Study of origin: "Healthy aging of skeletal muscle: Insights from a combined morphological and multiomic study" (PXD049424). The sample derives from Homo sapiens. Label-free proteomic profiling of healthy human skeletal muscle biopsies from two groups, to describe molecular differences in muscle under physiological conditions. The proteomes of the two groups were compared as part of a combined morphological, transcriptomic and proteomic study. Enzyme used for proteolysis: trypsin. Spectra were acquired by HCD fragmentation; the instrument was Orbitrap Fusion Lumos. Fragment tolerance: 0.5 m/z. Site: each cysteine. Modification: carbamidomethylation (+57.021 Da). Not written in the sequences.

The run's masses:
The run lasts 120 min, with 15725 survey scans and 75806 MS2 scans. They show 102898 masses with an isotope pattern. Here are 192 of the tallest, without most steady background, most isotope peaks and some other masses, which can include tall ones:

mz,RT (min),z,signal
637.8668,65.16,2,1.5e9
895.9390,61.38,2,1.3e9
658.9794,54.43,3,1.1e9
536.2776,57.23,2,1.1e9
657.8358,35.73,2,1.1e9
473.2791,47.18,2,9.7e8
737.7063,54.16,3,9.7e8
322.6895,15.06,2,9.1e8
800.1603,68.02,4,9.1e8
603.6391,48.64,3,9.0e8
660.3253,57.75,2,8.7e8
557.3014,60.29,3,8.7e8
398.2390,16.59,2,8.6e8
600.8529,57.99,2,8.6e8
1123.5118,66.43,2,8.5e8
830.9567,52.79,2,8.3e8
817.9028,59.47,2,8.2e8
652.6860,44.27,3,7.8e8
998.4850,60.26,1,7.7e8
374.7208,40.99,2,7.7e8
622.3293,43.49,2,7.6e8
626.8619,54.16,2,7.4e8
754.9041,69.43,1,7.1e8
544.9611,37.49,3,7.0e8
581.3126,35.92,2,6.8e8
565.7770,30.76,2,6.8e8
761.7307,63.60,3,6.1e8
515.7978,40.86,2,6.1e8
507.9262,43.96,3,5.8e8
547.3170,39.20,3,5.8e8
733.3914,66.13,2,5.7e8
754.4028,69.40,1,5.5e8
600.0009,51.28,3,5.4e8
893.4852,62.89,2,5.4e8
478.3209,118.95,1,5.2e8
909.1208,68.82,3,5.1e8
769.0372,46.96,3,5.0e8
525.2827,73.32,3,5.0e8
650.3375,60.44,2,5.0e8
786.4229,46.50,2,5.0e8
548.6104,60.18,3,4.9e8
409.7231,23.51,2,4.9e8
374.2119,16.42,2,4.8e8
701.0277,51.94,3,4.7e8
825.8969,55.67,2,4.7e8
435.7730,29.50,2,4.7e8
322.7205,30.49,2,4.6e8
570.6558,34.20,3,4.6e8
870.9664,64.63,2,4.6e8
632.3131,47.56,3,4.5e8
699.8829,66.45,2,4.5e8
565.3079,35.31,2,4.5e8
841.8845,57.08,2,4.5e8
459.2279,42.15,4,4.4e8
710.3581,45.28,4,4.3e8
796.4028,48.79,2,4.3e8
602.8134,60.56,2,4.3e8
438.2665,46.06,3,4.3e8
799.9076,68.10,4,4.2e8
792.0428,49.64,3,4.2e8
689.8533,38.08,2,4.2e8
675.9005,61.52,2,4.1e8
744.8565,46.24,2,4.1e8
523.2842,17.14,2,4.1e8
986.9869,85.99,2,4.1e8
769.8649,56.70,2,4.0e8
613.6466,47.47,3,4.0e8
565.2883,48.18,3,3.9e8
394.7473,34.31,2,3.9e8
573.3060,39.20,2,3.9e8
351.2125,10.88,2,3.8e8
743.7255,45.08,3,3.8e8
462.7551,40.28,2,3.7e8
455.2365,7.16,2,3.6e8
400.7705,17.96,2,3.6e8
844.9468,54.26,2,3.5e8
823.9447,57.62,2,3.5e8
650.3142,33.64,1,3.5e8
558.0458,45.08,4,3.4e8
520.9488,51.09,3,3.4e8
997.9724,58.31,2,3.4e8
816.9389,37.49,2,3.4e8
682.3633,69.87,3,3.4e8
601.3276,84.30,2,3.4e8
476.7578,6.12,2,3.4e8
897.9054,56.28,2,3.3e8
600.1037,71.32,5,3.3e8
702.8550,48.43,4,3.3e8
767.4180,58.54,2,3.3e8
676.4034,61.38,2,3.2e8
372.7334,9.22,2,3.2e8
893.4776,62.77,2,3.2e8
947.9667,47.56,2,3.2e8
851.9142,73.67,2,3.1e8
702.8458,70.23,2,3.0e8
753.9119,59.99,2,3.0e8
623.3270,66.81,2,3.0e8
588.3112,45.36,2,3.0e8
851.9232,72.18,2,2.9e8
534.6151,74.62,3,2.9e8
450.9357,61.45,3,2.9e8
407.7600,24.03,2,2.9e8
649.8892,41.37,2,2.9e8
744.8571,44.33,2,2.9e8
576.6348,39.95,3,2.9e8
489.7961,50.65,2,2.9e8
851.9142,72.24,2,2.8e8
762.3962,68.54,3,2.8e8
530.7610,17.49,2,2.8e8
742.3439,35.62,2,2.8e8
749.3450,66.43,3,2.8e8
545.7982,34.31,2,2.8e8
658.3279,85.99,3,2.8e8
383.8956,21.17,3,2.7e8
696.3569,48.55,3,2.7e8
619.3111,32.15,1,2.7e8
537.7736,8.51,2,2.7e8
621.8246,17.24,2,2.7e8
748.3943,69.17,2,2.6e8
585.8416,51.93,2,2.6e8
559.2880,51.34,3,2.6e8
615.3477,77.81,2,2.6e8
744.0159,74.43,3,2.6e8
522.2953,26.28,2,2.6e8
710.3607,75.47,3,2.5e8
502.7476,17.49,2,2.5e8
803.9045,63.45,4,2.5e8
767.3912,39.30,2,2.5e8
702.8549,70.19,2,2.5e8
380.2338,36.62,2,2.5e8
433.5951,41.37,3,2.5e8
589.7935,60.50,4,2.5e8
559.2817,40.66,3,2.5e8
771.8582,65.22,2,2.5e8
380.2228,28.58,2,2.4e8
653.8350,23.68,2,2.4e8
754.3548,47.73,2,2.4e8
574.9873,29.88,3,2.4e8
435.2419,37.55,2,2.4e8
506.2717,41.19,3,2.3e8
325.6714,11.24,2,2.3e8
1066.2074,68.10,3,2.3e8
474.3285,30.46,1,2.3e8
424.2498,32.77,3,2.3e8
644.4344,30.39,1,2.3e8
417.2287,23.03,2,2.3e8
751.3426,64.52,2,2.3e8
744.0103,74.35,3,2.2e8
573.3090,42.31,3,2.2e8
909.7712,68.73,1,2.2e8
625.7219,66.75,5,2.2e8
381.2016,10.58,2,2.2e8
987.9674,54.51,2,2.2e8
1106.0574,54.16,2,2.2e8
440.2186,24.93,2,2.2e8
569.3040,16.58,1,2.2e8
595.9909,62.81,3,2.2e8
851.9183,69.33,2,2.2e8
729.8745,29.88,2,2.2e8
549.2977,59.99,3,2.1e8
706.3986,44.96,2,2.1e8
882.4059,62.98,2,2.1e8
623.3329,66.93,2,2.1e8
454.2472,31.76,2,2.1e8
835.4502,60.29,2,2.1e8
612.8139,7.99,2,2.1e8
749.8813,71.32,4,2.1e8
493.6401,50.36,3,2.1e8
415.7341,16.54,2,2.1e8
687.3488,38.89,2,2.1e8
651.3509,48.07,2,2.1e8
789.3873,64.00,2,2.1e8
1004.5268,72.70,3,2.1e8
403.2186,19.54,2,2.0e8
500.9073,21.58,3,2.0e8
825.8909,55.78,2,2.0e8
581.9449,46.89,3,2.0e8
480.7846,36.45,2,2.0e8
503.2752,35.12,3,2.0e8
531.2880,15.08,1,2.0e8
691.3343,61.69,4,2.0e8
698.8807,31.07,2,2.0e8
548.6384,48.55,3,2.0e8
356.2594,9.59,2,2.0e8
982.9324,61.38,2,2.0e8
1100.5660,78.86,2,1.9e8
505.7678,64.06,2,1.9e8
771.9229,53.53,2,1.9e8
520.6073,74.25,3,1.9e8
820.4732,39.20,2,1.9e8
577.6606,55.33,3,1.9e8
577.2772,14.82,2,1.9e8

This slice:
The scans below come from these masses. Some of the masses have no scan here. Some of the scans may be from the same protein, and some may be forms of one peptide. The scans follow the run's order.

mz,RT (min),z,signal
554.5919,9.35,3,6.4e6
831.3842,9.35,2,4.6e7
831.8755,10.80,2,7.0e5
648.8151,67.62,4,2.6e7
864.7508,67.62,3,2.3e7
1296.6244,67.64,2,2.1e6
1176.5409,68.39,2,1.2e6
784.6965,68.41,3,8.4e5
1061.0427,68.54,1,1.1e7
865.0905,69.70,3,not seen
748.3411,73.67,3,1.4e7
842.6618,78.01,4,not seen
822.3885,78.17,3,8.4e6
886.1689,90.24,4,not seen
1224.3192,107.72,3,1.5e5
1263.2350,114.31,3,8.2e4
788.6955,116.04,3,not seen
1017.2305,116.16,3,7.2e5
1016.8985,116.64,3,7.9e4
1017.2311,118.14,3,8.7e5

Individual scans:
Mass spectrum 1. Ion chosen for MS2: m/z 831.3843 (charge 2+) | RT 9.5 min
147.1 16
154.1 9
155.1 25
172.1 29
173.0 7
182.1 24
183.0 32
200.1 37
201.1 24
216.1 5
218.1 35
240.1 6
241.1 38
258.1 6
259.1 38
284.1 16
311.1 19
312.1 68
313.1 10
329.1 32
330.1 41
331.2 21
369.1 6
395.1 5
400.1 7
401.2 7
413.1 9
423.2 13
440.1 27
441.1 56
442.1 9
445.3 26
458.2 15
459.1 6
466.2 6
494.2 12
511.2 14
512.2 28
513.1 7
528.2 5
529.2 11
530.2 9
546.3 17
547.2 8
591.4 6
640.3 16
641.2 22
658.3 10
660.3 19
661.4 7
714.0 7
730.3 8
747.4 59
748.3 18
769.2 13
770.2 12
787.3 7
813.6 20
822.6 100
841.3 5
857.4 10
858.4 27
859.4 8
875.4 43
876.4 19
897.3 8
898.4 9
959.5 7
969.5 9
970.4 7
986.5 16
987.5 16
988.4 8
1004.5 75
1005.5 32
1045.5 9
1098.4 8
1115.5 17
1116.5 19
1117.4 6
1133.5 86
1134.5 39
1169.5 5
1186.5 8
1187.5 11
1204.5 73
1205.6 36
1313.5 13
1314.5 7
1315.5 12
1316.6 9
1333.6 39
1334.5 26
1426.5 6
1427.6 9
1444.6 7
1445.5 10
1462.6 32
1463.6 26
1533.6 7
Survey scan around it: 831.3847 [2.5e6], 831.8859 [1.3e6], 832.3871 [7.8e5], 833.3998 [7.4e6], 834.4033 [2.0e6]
Candidate peptides:
1) QAEEAEEQSNTNLAK (prob. 0.99)
Source protein: Myosin-2 (MYH2, Q9UKX2)
Fragment annotation:
y1: 147.1
y2: 218.1
y3: 331.2
y4: 445.3
y5: 546.3
y6: 660.3
y7: 747.4
y8: 875.4
y9: 1004.5
y10: 1133.5
y11: 1204.5
y12: 1333.6
y13: 1462.6
y14: 1533.6
b3: 329.1
b4: 458.2
b5: 529.2
b6: 658.3
b7: 787.3
b13: 1444.6
y5-H2O: 528.2
y8-H2O: 857.4
y8-NH3: 858.4
y9-H2O: 986.5
y9-NH3: 987.5
y10-H2O: 1115.5
y11-H2O: 1186.5
y11-NH3: 1187.5
y12-H2O: 1315.5
b2-H2O: 182.1
b2-NH3: 183.0
b3-H2O: 311.1
b3-NH3: 312.1
b4-H2O: 440.1
b4-NH3: 441.1
b5-H2O: 511.2
b5-NH3: 512.2
b6-H2O: 640.3
b6-NH3: 641.2
b7-H2O: 769.2
b8-H2O: 897.3
b10-H2O: 1098.4
b12-H2O: 1313.5
b13-H2O: 1426.5
b13-NH3: 1427.6
a2: 172.1
b2 or y2-H2O: 200.1
b10 or y10-NH3: 1116.5
precursor-H2O++: 822.6
b4-NH3 isotope: 442.1
b4 isotope: 459.1
b5-NH3 isotope: 513.1
y5 isotope: 547.2
y6 isotope: 661.4
y7 isotope: 748.3
y8-NH3 isotope: 859.4
y8 isotope: 876.4
y9-NH3 isotope: 988.4
y9 isotope: 1005.5
y10 isotope: 1134.5
y11 isotope: 1205.6
y12 isotope: 1334.5
y13 isotope: 1463.6

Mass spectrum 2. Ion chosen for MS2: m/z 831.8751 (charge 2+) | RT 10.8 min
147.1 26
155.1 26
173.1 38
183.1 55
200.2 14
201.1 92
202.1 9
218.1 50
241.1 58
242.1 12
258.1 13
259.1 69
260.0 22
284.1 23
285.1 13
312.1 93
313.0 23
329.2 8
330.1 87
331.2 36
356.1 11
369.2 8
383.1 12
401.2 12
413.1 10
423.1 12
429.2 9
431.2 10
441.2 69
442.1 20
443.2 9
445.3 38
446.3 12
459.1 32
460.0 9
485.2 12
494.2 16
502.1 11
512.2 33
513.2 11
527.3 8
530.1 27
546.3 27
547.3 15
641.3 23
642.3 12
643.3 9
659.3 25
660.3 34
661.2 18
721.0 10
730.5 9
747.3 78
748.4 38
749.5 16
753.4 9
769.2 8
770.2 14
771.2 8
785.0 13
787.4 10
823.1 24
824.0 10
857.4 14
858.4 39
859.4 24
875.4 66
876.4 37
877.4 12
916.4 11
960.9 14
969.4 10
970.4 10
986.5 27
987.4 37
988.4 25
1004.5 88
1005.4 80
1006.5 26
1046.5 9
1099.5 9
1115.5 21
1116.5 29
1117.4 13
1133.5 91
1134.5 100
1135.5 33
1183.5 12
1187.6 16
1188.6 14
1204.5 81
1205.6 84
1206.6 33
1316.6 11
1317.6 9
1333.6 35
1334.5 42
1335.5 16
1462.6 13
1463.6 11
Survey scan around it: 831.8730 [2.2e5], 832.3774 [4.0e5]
Relative to scan 1, the neutral mass is about 0.98 Da heavier. Shared peaks include scan 1's y6, y7, y8, y9, y10, y11, y12 and y13.
Candidate peptides:
1) Q(+0.98)AEEAEEQSNTNLAK (prob. 0.98)
Source protein: Myosin-2 (MYH2, Q9UKX2)
Fragment annotation:
y1: 147.1
y2: 218.1
y4: 445.3
y5: 546.3
y6: 660.3
y7: 747.3
y8: 875.4
y9: 1004.5
y10: 1133.5
y11: 1204.5
y12: 1333.6
y13: 1462.6
b2: 201.1
b3: 330.1
b4: 459.1
b5: 530.1
b6: 659.3
b8: 916.4
y2-H2O: 200.2
y8-H2O: 857.4
y10-H2O: 1115.5
y10-NH3: 1116.5
y11-NH3: 1187.6
y12-NH3: 1316.6
b2-H2O: 183.1
b3-H2O: 312.1
b4-H2O: 441.2
b5-H2O: 512.2
b6-H2O: 641.3
b7-H2O: 770.2
a2: 173.1
a4: 431.2
a5: 502.1
precursor-H2O++: 823.1
y4 isotope: 446.3
b4 isotope: 460.0
b5-H2O isotope: 513.2
y6 isotope: 661.2
y7 isotope: 748.4
y8 isotope: 876.4
y11-NH3 isotope: 1188.6
y12-NH3 isotope: 1317.6
y13 isotope: 1463.6

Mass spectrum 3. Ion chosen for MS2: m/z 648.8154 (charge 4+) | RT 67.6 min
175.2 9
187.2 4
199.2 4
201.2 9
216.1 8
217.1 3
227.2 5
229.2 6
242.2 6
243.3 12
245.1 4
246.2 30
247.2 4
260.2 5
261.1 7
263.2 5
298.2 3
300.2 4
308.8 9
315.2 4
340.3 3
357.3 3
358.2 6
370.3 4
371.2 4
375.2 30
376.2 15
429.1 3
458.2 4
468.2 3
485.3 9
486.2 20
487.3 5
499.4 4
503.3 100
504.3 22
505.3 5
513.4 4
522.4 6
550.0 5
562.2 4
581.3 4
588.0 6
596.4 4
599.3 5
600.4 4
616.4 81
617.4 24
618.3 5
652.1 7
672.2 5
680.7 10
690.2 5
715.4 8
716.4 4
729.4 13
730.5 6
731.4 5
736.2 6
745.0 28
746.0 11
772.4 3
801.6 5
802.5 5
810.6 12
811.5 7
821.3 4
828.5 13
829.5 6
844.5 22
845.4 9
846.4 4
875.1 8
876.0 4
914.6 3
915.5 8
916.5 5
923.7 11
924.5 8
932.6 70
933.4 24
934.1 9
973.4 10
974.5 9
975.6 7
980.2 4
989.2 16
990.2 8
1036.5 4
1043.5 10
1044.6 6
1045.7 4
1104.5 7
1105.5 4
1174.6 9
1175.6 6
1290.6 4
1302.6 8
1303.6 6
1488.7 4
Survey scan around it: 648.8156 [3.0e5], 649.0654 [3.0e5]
Candidate peptides:
1) KKLETDISQMQGEMEDILQEAR (prob. 0.90)
Source protein: Myosin-2 (MYH2, Q9UKX2)
Fragment annotation:
y1: 175.2
y2: 246.2
y3: 375.2
y4: 503.3
y5: 616.4
y5++: 308.8
y6: 729.4
y7: 844.5
y8: 973.4
y9: 1104.5
y11: 1290.6
b3: 370.3
b4: 499.4
b6: 715.4
b7: 828.5
b8: 915.5
b9: 1043.5
b10: 1174.6
b11: 1302.6
b12++: 680.7
b13: 1488.7
b13++: 745.0
b15++: 875.1
b16++: 932.6
b17++: 989.2
y3-H2O: 357.3
y4-H2O: 485.3
y4-NH3: 486.2
y5-NH3: 599.3
b16-H2O++: 923.7
b14++ or b7-H2O: 810.6
y4 isotope: 504.3
y5 isotope: 617.4
b6 isotope: 716.4
y6 isotope: 730.5
b7 isotope: 829.5
y7 isotope: 845.4
b8 isotope: 916.5
b9 isotope: 1044.6
y9 isotope: 1105.5
b10 isotope: 1175.6
b11 isotope: 1303.6

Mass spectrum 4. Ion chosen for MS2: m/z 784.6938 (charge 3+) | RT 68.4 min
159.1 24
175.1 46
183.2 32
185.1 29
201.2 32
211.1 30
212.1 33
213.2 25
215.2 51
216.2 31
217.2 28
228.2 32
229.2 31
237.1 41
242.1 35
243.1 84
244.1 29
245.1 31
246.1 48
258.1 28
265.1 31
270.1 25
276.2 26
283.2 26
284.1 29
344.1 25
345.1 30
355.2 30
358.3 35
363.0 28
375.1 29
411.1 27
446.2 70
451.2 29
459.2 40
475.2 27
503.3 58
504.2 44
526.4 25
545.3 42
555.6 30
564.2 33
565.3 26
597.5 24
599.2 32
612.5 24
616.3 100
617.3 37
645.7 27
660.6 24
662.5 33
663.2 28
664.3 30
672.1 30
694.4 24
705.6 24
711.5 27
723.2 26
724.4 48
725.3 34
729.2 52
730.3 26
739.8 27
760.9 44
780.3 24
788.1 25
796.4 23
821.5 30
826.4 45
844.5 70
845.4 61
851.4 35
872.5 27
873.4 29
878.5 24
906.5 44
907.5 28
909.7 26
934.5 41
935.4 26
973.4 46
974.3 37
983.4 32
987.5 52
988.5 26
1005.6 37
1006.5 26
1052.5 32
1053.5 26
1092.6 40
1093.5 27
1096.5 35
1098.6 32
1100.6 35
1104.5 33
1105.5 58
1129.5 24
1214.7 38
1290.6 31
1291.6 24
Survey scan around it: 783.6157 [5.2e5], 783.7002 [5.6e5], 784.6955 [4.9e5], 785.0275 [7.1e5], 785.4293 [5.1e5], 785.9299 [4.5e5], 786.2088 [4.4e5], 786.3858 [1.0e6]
Relative to scan 3, the neutral mass is about 240.17 Da lighter. The peaks in common include that scan's y2, y3, y4, y5, y7, y8, y9 and y11. Moved by the same mass: scan 3's b10 to 934.5 (b8 here).
Candidate peptides:
1) LETDISQM(+15.99)QGEMEDILQEAR (prob. 0.98)
Source protein: Myosin-2 (MYH2, Q9UKX2)
Fragment annotation:
y1: 175.1
y2: 246.1
y3: 375.1
y4: 503.3
y5: 616.3
y7: 844.5
y8: 973.4
y9: 1104.5
y11: 1290.6
y11++: 645.7
b2: 243.1
b3: 344.1
b4: 459.2
b8: 934.5
y2-H2O: 228.2
a2: 215.2
b8 isotope: 935.4
y11 isotope: 1291.6

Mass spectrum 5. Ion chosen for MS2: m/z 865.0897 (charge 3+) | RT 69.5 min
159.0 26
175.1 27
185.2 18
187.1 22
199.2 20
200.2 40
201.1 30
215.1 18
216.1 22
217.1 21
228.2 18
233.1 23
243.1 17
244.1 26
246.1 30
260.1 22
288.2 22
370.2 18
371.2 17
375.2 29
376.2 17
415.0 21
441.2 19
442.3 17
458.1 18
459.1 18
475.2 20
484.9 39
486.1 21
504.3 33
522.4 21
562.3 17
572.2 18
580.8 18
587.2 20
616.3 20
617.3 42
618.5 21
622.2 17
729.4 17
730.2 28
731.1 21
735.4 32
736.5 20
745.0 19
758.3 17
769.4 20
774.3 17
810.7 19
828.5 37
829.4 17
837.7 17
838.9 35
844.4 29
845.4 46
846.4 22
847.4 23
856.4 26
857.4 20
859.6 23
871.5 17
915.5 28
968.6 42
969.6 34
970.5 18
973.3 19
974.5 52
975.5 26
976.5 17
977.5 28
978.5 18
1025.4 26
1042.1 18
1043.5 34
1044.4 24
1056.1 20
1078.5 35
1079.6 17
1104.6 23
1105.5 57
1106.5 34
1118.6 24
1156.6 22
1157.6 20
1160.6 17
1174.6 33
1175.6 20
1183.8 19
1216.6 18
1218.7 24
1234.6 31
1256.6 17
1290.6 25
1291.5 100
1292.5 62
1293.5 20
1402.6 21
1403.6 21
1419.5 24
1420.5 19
Relative to scan 3, the neutral mass is about 1.01 Da heavier. Shared peaks include scan 3's b3, b7, b8, b9, b13++, y1, y2 and y3.
Candidate peptides:
1) KKLETDISQMQGEMEDILQ(+0.98)EAR (prob. 0.95)
Source protein: Myosin-2 (MYH2, Q9UKX2)
Fragment annotation:
y1: 175.1
y2: 246.1
y3: 375.2
y4: 504.3
y5: 617.3
y6: 730.2
y7: 845.4
y8: 974.5
y9: 1105.5
y10: 1234.6
y11: 1291.5
b3: 370.2
b7: 828.5
b7++: 415.0
b8: 915.5
b9: 1043.5
b9++: 522.4
b13++: 745.0
b14++: 810.7
y2-H2O: 228.2
y12-NH3: 1402.6
b10-H2O: 1156.6
b10 or b20++: 1174.6
y5 isotope: 618.5
b7 isotope: 829.4
y7 isotope: 846.4
y8 isotope: 975.5
b9 isotope: 1044.4
y9 isotope: 1106.5
y11 isotope: 1292.5
y12-NH3 isotope: 1403.6

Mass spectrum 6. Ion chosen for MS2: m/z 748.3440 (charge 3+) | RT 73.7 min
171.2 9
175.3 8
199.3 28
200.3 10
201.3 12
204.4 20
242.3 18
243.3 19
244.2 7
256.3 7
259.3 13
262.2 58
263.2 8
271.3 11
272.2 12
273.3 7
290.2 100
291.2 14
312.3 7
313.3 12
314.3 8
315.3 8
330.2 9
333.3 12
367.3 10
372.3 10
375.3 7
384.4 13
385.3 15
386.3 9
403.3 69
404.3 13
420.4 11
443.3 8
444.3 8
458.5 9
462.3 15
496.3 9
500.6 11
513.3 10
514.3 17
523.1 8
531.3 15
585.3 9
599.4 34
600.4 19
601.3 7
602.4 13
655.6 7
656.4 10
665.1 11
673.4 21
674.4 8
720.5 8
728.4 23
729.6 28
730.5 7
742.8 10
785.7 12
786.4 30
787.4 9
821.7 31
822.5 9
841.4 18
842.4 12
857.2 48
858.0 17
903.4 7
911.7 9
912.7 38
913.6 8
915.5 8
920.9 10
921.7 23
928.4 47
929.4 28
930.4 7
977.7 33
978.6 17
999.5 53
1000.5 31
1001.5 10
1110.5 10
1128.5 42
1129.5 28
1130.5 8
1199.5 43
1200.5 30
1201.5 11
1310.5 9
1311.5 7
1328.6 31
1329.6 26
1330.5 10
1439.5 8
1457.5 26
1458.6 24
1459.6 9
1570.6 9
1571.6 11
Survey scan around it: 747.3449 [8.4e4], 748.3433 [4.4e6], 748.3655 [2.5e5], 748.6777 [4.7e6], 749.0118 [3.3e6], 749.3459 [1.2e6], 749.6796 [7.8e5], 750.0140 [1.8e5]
Candidate peptides:
1) CELQAALEEAEASLEHEEGK (prob. 0.50)
2) CEIQAALEEAEASLEHEEGK (prob. 0.50)
Source protein: Myosin-2 (MYH2, Q9UKX2) (or a close relative)
Fragment annotation for the leading candidate:
y2: 204.4
y3: 333.3
y4: 462.3
y5: 599.4
y6: 728.4
y7: 841.4
y8: 928.4
y9: 999.5
y10: 1128.5
y11: 1199.5
y12: 1328.6
y12++: 665.1
y13: 1457.5
y13++: 729.6
y14: 1570.6
y14++: 785.7
y15++: 821.7
y16++: 857.2
y17++: 920.9
y18++: 977.7
b2: 290.2
b3: 403.3
b4: 531.3
b5: 602.4
b6: 673.4
b7: 786.4
b8: 915.5
y13-H2O: 1439.5
b4-NH3: 514.3
b5-NH3: 585.3
a2: 262.2
a3: 375.3
b3 isotope: 404.3
b6 isotope: 674.4
b7 isotope: 787.4
y7 isotope: 842.4
y8 isotope: 929.4
y9 isotope: 1000.5
y10 isotope: 1129.5
y11 isotope: 1200.5
y12 isotope: 1329.6
y13 isotope: 1458.6

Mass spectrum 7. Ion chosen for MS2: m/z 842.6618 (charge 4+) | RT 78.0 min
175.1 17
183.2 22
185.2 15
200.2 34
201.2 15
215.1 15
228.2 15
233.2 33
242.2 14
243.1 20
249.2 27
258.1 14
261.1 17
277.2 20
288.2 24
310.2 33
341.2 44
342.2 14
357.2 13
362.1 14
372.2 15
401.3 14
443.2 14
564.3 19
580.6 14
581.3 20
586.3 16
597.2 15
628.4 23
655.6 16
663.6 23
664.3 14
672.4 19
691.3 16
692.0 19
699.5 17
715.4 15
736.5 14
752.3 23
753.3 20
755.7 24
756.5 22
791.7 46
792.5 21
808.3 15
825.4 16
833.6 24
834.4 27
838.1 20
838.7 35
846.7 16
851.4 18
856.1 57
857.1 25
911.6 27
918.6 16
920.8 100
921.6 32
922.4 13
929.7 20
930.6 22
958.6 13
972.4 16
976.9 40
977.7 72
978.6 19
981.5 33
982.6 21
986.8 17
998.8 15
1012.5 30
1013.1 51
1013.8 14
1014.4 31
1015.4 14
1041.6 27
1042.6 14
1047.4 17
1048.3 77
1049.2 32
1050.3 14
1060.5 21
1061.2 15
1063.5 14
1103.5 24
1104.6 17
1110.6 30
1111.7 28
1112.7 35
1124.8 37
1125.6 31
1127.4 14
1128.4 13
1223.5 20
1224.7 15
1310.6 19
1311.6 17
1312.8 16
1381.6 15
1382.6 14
Candidate peptides:
1) QVEQ(+0.98)EKCELQAALEEAEASLEHEEGKILR (prob. 0.25)
2) QVEQEKCELQ(+0.98)AALEEAEASLEHEEGKILR (prob. 0.25)
3) QVEQEKCEIQ(+0.98)AALEEAEASLEHEEGKILR (prob. 0.25)
4) QVEQEKCELQAALEEAEASLEHEEGKILR with an M+1 precursor (prob. 0.05)
Source protein: Myosin-2 (MYH2, Q9UKX2) (or a close relative), if the peptide is right
Fragment annotation for the leading candidate:
y1: 175.1
y2: 288.2
y3: 401.3
y5: 586.3
y6: 715.4
y8: 981.5
y9: 1110.6
y10: 1223.5
y11: 1310.6
y12: 1381.6
y14++: 791.7
y15++: 856.1
y16++: 920.8
y17++: 976.9
y18++: 1012.5
y19++: 1048.3
b2: 228.2
b3: 357.2
b6++: 372.2
b16++: 929.7
b5-H2O: 597.2
b8-H2O: 1014.4
b9-H2O: 1127.4
a2: 200.2
y8 isotope: 982.6
b8-H2O isotope: 1015.4
y10 isotope: 1224.7
y11 isotope: 1311.6
y12 isotope: 1382.6

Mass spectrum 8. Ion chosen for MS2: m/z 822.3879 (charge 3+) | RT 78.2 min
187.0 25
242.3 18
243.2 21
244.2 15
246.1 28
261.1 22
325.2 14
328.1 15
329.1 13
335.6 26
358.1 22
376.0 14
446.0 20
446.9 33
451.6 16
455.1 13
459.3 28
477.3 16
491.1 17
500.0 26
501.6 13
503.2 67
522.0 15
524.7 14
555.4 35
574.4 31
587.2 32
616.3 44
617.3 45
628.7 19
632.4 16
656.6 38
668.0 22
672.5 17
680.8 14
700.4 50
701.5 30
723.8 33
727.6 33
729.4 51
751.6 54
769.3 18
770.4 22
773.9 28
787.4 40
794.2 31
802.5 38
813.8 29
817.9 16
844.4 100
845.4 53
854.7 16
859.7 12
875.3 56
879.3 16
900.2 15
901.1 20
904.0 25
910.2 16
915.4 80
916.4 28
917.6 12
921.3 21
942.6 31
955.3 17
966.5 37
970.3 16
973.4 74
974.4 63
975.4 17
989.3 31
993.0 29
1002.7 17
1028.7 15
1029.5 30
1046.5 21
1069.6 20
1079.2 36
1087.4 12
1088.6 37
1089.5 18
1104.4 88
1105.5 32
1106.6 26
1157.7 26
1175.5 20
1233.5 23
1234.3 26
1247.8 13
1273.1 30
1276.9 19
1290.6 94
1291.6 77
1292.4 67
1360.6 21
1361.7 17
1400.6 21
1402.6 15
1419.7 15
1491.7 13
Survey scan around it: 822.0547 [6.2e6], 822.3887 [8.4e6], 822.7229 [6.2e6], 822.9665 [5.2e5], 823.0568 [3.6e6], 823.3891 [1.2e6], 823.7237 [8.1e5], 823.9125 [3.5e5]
Relative to scan 5, this peptide measures about 128.11 Da lighter. Shared peaks include that scan's y2. Moved by the same mass: scan 5's b3 to 242.3 (b2 here), b7 to 700.4 (b6 here), b8 to 787.4 (b7 here), b9 to 915.4 (b8 here).
Candidate peptides:
1) KLETDISQMQ(+0.98)GEMEDILQEAR (prob. 0.80)
2) KLETDISQMQGEMEDILQEAR with an M+1 precursor (prob. 0.10)
Source protein: Myosin-2 (MYH2, Q9UKX2)
Fragment annotation for the leading candidate:
y2: 246.1
y4: 503.2
y5: 616.3
y6: 729.4
y7: 844.4
y8: 973.4
y9: 1104.4
y10: 1233.5
y11: 1290.6
y12: 1419.7
b2: 242.3
b5: 587.2
b6: 700.4
b7: 787.4
b8: 915.4
b9: 1046.5
b10: 1175.5
y3-NH3: 358.1
y12-NH3: 1402.6
b9-NH3: 1029.5
y10++ or b11++: 617.3
b6 isotope: 701.5
y7 isotope: 845.4
b8 isotope: 916.4
y9 isotope: 1105.5
y11 isotope: 1291.6

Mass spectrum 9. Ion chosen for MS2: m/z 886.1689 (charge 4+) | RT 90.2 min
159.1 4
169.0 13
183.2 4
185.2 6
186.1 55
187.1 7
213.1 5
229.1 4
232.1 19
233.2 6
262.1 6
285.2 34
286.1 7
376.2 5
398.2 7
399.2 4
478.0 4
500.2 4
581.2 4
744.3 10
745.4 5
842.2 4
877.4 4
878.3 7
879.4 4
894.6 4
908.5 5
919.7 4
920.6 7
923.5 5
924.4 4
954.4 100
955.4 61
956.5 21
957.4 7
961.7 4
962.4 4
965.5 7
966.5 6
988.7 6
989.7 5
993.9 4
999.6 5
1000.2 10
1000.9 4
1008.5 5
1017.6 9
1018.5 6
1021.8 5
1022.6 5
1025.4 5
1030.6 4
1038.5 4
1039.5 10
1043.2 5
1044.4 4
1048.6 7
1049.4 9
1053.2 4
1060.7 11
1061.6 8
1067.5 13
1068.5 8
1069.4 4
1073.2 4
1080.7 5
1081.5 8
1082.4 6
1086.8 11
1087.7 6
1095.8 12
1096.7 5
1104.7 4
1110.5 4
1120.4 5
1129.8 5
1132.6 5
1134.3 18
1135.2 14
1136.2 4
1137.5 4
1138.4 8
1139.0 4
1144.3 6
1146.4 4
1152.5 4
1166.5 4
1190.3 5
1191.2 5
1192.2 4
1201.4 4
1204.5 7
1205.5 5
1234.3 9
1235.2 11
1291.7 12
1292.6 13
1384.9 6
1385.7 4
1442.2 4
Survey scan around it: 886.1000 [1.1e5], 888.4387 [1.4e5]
Candidate peptides:
1) GQVLFNNWDSIFSGHGGQFNMHIPIYSFDGR with an M+1 precursor (prob. 0.70)
2) GQVLFNN(+0.98)WDSIFSGHGGQFNMHIPIYSFDGR (prob. 0.05)
3) GQVLFNNWDSIFSGHGGQFN(+0.98)MHIPIYSFDGR (prob. 0.05)
Source protein: Collagen alpha-1(XV) chain (COL15A1, P39059), if the peptide is right
Fragment annotation for the leading candidate:
y2: 232.1
y5: 581.2
y6: 744.3
y8: 954.4
y9: 1067.5
y10: 1204.5
y19++: 1060.7
y20++: 1134.3
y22++: 1234.3
y23++: 1291.7
b2: 186.1
b3: 285.2
b4: 398.2
b2-NH3: 169.0
imm. W: 159.1
y8 isotope: 955.4
y9 isotope: 1068.5
y10 isotope: 1205.5

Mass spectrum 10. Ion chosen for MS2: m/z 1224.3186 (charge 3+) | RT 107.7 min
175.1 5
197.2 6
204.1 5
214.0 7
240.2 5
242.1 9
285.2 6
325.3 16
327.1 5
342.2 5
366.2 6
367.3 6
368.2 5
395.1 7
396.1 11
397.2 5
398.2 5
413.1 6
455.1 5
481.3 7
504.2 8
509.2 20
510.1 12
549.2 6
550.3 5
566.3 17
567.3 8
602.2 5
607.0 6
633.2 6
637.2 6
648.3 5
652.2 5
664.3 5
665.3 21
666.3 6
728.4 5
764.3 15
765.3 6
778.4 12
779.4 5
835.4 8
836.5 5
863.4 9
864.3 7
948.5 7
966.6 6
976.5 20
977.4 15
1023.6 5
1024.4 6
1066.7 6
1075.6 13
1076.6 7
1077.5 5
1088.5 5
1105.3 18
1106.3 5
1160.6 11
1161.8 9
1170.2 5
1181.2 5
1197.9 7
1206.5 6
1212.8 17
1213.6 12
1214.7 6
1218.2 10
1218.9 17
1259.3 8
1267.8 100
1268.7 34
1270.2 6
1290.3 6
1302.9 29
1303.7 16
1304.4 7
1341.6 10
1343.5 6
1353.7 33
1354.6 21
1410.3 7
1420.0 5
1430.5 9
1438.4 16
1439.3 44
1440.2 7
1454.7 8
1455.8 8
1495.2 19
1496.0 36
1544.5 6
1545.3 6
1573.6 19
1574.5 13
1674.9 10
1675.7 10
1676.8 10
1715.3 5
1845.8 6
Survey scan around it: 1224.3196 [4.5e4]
Candidate peptides:
1) QLGNLGVLGITAPVQ(+0.98)YGGSGLGYLEHVLVMEEISR (prob. 0.75)
Source protein: Isovaleryl-CoA dehydrogenase, mitochondrial (IVD, P26440), if the peptide is right
Fragment annotation:
y1: 175.1
y4: 504.2
y5: 633.2
y6: 764.3
y7: 863.4
y8: 976.5
y9: 1075.6
y10: 1212.8
y10++: 607.0
y11: 1341.6
y12: 1454.7
y14: 1674.9
y17++: 966.6
y19++: 1023.6
y20++: 1105.3
y23++: 1267.8
y25++: 1353.7
y26++: 1410.3
y28++: 1495.2
y30++: 1573.6
y33++: 1715.3
b2: 242.1
b4: 413.1
b11: 1066.7
y21-H2O++: 1160.6
b4-NH3: 396.1
b5-NH3: 509.2
b6-NH3: 566.3
b7-NH3: 665.3
b8-NH3: 778.4
b9-NH3: 835.4
b10-NH3: 948.5
b6-NH3 isotope: 567.3
b7-NH3 isotope: 666.3
y6 isotope: 765.3
b8-NH3 isotope: 779.4
b9-NH3 isotope: 836.5
y8 isotope: 977.4
y9 isotope: 1076.6
y10 isotope: 1213.6
y12 isotope: 1455.8
y14 isotope: 1675.7

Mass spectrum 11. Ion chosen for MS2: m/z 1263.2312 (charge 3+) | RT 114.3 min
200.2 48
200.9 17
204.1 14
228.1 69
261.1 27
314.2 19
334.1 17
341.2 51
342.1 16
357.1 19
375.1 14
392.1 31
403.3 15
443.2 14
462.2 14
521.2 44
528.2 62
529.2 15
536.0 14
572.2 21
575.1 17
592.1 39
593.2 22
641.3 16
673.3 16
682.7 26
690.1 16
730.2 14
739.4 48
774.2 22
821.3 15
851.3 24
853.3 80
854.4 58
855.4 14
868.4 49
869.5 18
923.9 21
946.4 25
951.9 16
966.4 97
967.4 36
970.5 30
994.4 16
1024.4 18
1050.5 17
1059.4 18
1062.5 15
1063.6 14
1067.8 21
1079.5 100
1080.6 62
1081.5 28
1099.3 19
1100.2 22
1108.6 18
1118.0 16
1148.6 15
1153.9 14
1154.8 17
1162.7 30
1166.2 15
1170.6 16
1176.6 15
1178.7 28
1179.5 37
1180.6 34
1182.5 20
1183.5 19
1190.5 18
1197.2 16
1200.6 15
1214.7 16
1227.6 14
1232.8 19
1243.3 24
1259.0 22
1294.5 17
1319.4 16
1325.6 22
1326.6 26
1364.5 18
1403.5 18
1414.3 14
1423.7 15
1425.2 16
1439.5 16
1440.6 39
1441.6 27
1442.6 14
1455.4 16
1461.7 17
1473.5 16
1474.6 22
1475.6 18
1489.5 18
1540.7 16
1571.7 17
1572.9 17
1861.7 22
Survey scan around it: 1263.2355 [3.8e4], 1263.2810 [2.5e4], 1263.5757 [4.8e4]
Candidate peptides:
1) NILPDEGEPTDEETTGDISDSMDFVLLN(+0.98)FAEMNK (prob. 0.80)
2) NILPDEGEPTDEETTGDISDSMDFVLLNFAEMNK with an M+1 precursor (prob. 0.05)
Source protein: Vacuolar protein sorting-associated protein 35 (VPS35, Q96QK1)
Fragment annotation for the leading candidate:
y2: 261.1
y3: 392.1
y4: 521.2
y5: 592.1
y8: 967.4
y10: 1179.5
y11: 1326.6
y12: 1441.6
y16: 1861.7
b2: 228.1
b3: 341.2
b8: 868.4
b13: 1439.5
b14: 1540.7
b21++: 1108.6
y3-NH3: 375.1
y9-H2O: 1062.5
b8-NH3: 851.3
a2: 200.2
y6 or b7: 739.4
b8 isotope: 869.5
y10 isotope: 1180.6
y12 isotope: 1442.6

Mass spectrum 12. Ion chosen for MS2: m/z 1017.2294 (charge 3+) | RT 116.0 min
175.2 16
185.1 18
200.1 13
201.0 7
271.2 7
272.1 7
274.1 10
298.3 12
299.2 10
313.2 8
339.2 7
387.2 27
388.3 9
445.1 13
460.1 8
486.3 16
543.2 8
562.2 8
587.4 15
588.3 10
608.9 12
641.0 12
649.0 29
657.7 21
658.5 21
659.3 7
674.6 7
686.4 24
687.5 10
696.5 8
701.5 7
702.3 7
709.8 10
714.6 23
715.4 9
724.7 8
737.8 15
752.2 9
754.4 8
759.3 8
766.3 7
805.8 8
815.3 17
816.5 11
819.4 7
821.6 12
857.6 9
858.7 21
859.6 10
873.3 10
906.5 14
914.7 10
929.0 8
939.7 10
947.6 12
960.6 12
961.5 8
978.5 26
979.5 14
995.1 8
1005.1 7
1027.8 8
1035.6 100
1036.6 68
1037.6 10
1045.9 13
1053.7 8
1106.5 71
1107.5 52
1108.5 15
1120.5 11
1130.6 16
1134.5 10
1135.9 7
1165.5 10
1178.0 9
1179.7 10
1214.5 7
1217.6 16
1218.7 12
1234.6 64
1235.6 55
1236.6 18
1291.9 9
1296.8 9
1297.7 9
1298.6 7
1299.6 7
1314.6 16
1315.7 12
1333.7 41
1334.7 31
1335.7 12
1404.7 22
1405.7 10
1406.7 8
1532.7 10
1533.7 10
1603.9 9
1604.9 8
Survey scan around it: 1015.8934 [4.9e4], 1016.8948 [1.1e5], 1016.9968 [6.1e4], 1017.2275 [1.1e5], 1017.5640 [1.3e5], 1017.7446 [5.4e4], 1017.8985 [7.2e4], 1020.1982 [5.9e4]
Candidate peptides:
1) IAIFGATGQTGLTTLAQAVQAGYEVTVLVR with an M+1 precursor (prob. 0.80)
2) IAIFGATGQTGLTTLAQAVQ(+0.98)AGYEVTVLVR (prob. 0.05)
Source protein: Flavin reductase (NADPH) (BLVRB, P30043)
Fragment annotation for the leading candidate:
y1: 175.2
y2: 274.1
y3: 387.2
y4: 486.3
y5: 587.4
y6: 686.4
y7: 815.3
y8: 978.5
y9: 1035.6
y10: 1106.5
y11: 1234.6
y12: 1333.7
y13: 1404.7
y14: 1532.7
y15: 1603.9
b2: 185.1
b3: 298.3
b12: 1130.6
y11-NH3: 1217.6
b13-NH3: 1214.5
b14-H2O: 1314.6
b15-H2O++: 714.6
b18++ or y16++: 858.7
y3 isotope: 388.3
y6 isotope: 687.5
y7 isotope: 816.5
y8 isotope: 979.5
y9 isotope: 1036.6
y10 isotope: 1107.5
y11-NH3 isotope: 1218.7
y11 isotope: 1235.6
y12 isotope: 1334.7
y13 isotope: 1405.7
y14 isotope: 1533.7
y15 isotope: 1604.9

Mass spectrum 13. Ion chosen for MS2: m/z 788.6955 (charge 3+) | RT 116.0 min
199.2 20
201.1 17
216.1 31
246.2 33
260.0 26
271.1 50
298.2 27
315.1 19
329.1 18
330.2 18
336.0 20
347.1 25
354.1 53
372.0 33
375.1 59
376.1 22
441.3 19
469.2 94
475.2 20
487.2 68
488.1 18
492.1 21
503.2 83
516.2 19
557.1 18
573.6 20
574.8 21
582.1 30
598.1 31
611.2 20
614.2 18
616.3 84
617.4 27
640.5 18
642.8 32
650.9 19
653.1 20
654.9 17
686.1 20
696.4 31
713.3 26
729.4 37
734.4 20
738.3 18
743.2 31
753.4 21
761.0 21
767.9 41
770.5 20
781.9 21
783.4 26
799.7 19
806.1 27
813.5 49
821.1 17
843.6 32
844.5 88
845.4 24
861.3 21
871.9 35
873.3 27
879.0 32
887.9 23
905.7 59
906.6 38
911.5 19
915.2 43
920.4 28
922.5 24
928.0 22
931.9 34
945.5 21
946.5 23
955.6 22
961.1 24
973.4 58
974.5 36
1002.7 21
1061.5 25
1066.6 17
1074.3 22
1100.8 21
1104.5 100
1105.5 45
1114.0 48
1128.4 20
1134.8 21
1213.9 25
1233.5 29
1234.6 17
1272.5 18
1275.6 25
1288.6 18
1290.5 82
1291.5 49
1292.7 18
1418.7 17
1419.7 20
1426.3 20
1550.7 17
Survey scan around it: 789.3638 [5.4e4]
Relative to scan 4, this peptide measures about 12.01 Da heavier. Recurring here: that scan's y2, y3, y4, y5, y7, y8, y9 and y11. Moved by the same mass: scan 4's b8 to 946.5.
Candidate peptides:
1) (+27.99)-LETDISQMQGEMEDILQEAR (prob. 0.90)
Source protein: Myosin-2 (MYH2, Q9UKX2)
Fragment annotation:
y2: 246.2
y3: 375.1
y4: 503.2
y5: 616.3
y6: 729.4
y7: 844.5
y8: 973.4
y9: 1104.5
y10: 1233.5
y11: 1290.5
y12: 1418.7
b2: 271.1
b4: 487.2
b8: 946.5
b12++: 696.4
b13++: 761.0
b16++: 931.9
y11-H2O: 1272.5
b3-H2O: 354.1
b4-H2O: 469.2
b16-H2O++: 922.5
b4 isotope: 488.1
y7 isotope: 845.4
y8 isotope: 974.5
y9 isotope: 1105.5
y10 isotope: 1234.6
y11 isotope: 1291.5

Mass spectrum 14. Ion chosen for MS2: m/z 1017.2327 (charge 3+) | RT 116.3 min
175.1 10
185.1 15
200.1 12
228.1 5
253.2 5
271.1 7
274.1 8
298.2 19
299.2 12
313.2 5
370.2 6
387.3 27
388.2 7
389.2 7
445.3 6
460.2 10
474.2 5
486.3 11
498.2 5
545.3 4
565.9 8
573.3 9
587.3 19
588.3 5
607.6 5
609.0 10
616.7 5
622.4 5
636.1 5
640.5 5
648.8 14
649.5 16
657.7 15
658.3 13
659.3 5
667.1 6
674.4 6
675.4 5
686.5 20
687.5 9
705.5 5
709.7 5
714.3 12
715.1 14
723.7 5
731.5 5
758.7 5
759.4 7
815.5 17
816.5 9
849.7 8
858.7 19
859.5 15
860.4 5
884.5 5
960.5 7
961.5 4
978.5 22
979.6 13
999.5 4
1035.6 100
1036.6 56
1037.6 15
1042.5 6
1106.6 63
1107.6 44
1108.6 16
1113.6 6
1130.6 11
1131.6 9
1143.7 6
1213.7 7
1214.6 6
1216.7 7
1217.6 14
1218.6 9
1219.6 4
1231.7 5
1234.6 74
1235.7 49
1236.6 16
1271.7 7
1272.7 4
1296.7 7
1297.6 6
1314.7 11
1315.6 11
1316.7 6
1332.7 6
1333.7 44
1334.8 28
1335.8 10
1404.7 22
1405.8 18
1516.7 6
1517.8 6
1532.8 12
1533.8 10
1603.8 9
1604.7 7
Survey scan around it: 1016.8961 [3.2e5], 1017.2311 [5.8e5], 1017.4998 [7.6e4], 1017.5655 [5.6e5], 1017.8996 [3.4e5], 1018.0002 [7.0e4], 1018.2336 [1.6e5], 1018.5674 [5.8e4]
Candidate peptides:
1) IAIFGATGQTGLTTLAQAVQAGYEVTVLVR with an M+1 precursor (prob. 0.90)
Source protein: Flavin reductase (NADPH) (BLVRB, P30043)
Fragment annotation:
y1: 175.1
y2: 274.1
y3: 387.3
y4: 486.3
y5: 587.3
y6: 686.5
y7: 815.5
y8: 978.5
y9: 1035.6
y10: 1106.6
y11: 1234.6
y12: 1333.7
y13: 1404.7
y14: 1532.8
y15: 1603.8
b2: 185.1
b3: 298.2
b4: 445.3
b6: 573.3
b7: 674.4
b8: 731.5
b12: 1130.6
b12++: 565.9
b14: 1332.7
b16: 1516.7
b18++: 858.7
y3-NH3: 370.2
y11-H2O: 1216.7
y11-NH3: 1217.6
b11-H2O: 999.5
b12-NH3: 1113.6
b13-H2O: 1213.7
b14-H2O: 1314.7
b15-H2O++ or b8-NH3: 714.3
b14-NH3 or y12-H2O: 1315.6
y3 isotope: 388.2
y5 isotope: 588.3
y6 isotope: 687.5
y7 isotope: 816.5
y8 isotope: 979.6
y9 isotope: 1036.6
y10 isotope: 1107.6
b12 isotope: 1131.6
y11-NH3 isotope: 1218.6
y11 isotope: 1235.7
y12 isotope: 1334.8
y13 isotope: 1405.8
b16 isotope: 1517.8
y14 isotope: 1533.8
y15 isotope: 1604.7

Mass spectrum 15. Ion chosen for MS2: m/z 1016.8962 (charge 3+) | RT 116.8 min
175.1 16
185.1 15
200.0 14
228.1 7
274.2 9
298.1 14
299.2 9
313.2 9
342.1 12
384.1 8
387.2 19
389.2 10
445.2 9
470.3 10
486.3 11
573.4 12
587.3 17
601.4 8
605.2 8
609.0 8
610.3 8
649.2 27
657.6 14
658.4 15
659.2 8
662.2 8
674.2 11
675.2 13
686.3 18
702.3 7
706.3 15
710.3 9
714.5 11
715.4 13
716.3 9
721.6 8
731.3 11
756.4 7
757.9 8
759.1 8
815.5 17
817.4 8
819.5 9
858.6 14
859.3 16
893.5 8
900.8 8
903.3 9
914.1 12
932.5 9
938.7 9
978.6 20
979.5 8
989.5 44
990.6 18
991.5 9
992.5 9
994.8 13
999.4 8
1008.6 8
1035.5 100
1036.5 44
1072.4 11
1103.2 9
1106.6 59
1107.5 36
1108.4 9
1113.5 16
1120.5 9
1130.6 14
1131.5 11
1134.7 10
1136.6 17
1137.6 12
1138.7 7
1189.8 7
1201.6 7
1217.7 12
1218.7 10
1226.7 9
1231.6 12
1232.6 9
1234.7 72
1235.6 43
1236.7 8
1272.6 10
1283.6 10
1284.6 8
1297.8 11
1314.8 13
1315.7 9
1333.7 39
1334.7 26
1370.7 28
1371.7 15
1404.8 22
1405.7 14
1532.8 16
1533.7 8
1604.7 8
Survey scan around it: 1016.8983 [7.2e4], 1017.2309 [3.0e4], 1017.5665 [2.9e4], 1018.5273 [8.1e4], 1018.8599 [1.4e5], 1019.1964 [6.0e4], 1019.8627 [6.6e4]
Candidate peptides:
1) IAIFGATGQTGLTTLAQAVQAGYEVTVLVR (prob. 0.99)
Source protein: Flavin reductase (NADPH) (BLVRB, P30043)
Fragment annotation:
y1: 175.1
y2: 274.2
y3: 387.2
y4: 486.3
y5: 587.3
y6: 686.3
y7: 815.5
y8: 978.6
y9: 1035.5
y10: 1106.6
y11: 1234.7
y12: 1333.7
y13: 1404.8
y14: 1532.8
b2: 185.1
b3: 298.1
b4: 445.2
b6: 573.4
b8: 731.3
b12: 1130.6
b13: 1231.6
b16++: 759.1
b18++: 858.6
y11-NH3: 1217.7
b12-NH3: 1113.5
a10: 932.5
a11: 989.5
b9 or y16++: 859.3
y8 isotope: 979.5
y9 isotope: 1036.5
y10 isotope: 1107.5
b12 isotope: 1131.5
y11-NH3 isotope: 1218.7
b13 isotope: 1232.6
y11 isotope: 1235.6
y12 isotope: 1334.7
y13 isotope: 1405.7
y14 isotope: 1533.7

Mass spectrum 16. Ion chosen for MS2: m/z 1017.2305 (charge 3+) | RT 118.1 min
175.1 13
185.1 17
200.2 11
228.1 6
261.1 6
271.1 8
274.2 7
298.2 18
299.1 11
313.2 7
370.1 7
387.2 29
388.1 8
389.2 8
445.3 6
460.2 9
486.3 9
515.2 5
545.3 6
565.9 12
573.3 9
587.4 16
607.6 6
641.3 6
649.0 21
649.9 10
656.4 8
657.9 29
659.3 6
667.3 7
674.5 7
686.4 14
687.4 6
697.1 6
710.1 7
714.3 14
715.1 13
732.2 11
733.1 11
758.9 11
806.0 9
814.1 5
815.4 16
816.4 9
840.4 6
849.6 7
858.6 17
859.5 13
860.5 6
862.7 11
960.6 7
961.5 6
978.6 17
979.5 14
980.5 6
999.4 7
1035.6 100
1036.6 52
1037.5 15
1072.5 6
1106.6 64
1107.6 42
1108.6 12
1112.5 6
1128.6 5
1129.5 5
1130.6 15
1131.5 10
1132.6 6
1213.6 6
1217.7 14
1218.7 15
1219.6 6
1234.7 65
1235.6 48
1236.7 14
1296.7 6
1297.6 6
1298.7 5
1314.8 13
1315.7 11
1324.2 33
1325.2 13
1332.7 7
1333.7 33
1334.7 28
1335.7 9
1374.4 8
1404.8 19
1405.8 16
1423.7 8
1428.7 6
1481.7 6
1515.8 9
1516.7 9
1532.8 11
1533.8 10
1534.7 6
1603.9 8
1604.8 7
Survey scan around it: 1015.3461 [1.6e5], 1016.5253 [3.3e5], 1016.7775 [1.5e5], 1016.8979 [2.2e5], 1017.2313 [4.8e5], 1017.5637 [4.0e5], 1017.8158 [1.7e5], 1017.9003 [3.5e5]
Candidate peptides:
1) IAIFGATGQTGLTTLAQAVQAGYEVTVLVR with an M+1 precursor (prob. 0.85)
Source protein: Flavin reductase (NADPH) (BLVRB, P30043)
Fragment annotation:
y1: 175.1
y2: 274.2
y3: 387.2
y4: 486.3
y5: 587.4
y6: 686.4
y7: 815.4
y8: 978.6
y9: 1035.6
y10: 1106.6
y11: 1234.7
y12: 1333.7
y13: 1404.8
y14: 1532.8
y15: 1603.9
b2: 185.1
b3: 298.2
b4: 445.3
b6: 573.3
b7: 674.5
b12: 1130.6
b12++: 565.9
b14: 1332.7
b16: 1516.7
b16++: 758.9
b18++: 858.6
y3-NH3: 370.1
y11-NH3: 1217.7
y14-NH3: 1515.8
y28-H2O++: 1423.7
b7-H2O: 656.4
b11-H2O: 999.4
b12-H2O: 1112.5
b13-H2O: 1213.6
b14-H2O: 1314.8
b17-H2O++: 814.1
b18-H2O++: 849.6
a6: 545.3
b15-H2O++ or b8-NH3: 714.3
y3 isotope: 388.1
y6 isotope: 687.4
y7 isotope: 816.4
y9 isotope: 1036.6
y10 isotope: 1107.6
b12 isotope: 1131.5
y11 isotope: 1235.6
y12 isotope: 1334.7
y13 isotope: 1405.8
y14 isotope: 1533.8
y15 isotope: 1604.8

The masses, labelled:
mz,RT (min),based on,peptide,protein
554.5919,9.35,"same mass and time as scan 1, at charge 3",QAEEAEEQSNTNLAK,MYH2
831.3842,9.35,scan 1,QAEEAEEQSNTNLAK,MYH2
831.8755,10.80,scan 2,Q(+0.98)AEEAEEQSNTNLAK,MYH2
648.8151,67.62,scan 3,KKLETDISQMQGEMEDILQEAR,MYH2
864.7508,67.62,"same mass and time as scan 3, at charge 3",KKLETDISQMQGEMEDILQEAR,MYH2
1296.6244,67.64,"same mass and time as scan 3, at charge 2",KKLETDISQMQGEMEDILQEAR,MYH2
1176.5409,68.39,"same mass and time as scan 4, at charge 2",LETDISQM(+15.99)QGEMEDILQEAR,MYH2
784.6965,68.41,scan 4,LETDISQM(+15.99)QGEMEDILQEAR,MYH2
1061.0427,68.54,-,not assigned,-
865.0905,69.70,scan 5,KKLETDISQMQGEMEDILQ(+0.98)EAR,MYH2
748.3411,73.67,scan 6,CELQAALEEAEASLEHEEGK (I or L uncertain),MYH2 (or a close relative)
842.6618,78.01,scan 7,QVEQ(+0.98)EKCELQAALEEAEASLEHEEGKILR (only a guess),"MYH2 (or a close relative), if the peptide is right"
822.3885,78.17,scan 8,KLETDISQMQ(+0.98)GEMEDILQEAR (modification uncertain),MYH2
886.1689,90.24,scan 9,GQVLFNNWDSIFSGHGGQFNMHIPIYSFDGR with an M+1 precursor (uncertain),"COL15A1, if the peptide is right"
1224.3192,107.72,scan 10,QLGNLGVLGITAPVQ(+0.98)YGGSGLGYLEHVLVMEEISR (uncertain),"IVD, if the peptide is right"
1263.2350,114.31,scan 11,NILPDEGEPTDEETTGDISDSMDFVLLN(+0.98)FAEMNK (uncertain),VPS35
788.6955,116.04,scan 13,(+27.99)-LETDISQMQGEMEDILQEAR,MYH2
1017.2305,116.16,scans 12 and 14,IAIFGATGQTGLTTLAQAVQAGYEVTVLVR with an M+1 precursor,BLVRB
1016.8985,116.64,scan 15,IAIFGATGQTGLTTLAQAVQAGYEVTVLVR,BLVRB
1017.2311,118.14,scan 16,IAIFGATGQTGLTTLAQAVQAGYEVTVLVR with an M+1 precursor,BLVRB

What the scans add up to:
- Scans 1, 2, 3, 4, 5, 6, 8 and 13: 5 peptides of Myosin-2 (MYH2, Q9UKX2). These scans cover residues 1544-1563, 1734-1755 and 1887-1901 of its 1941 residues. 1 of the peptides could also come from a close relative. Scan 7 may belong here too.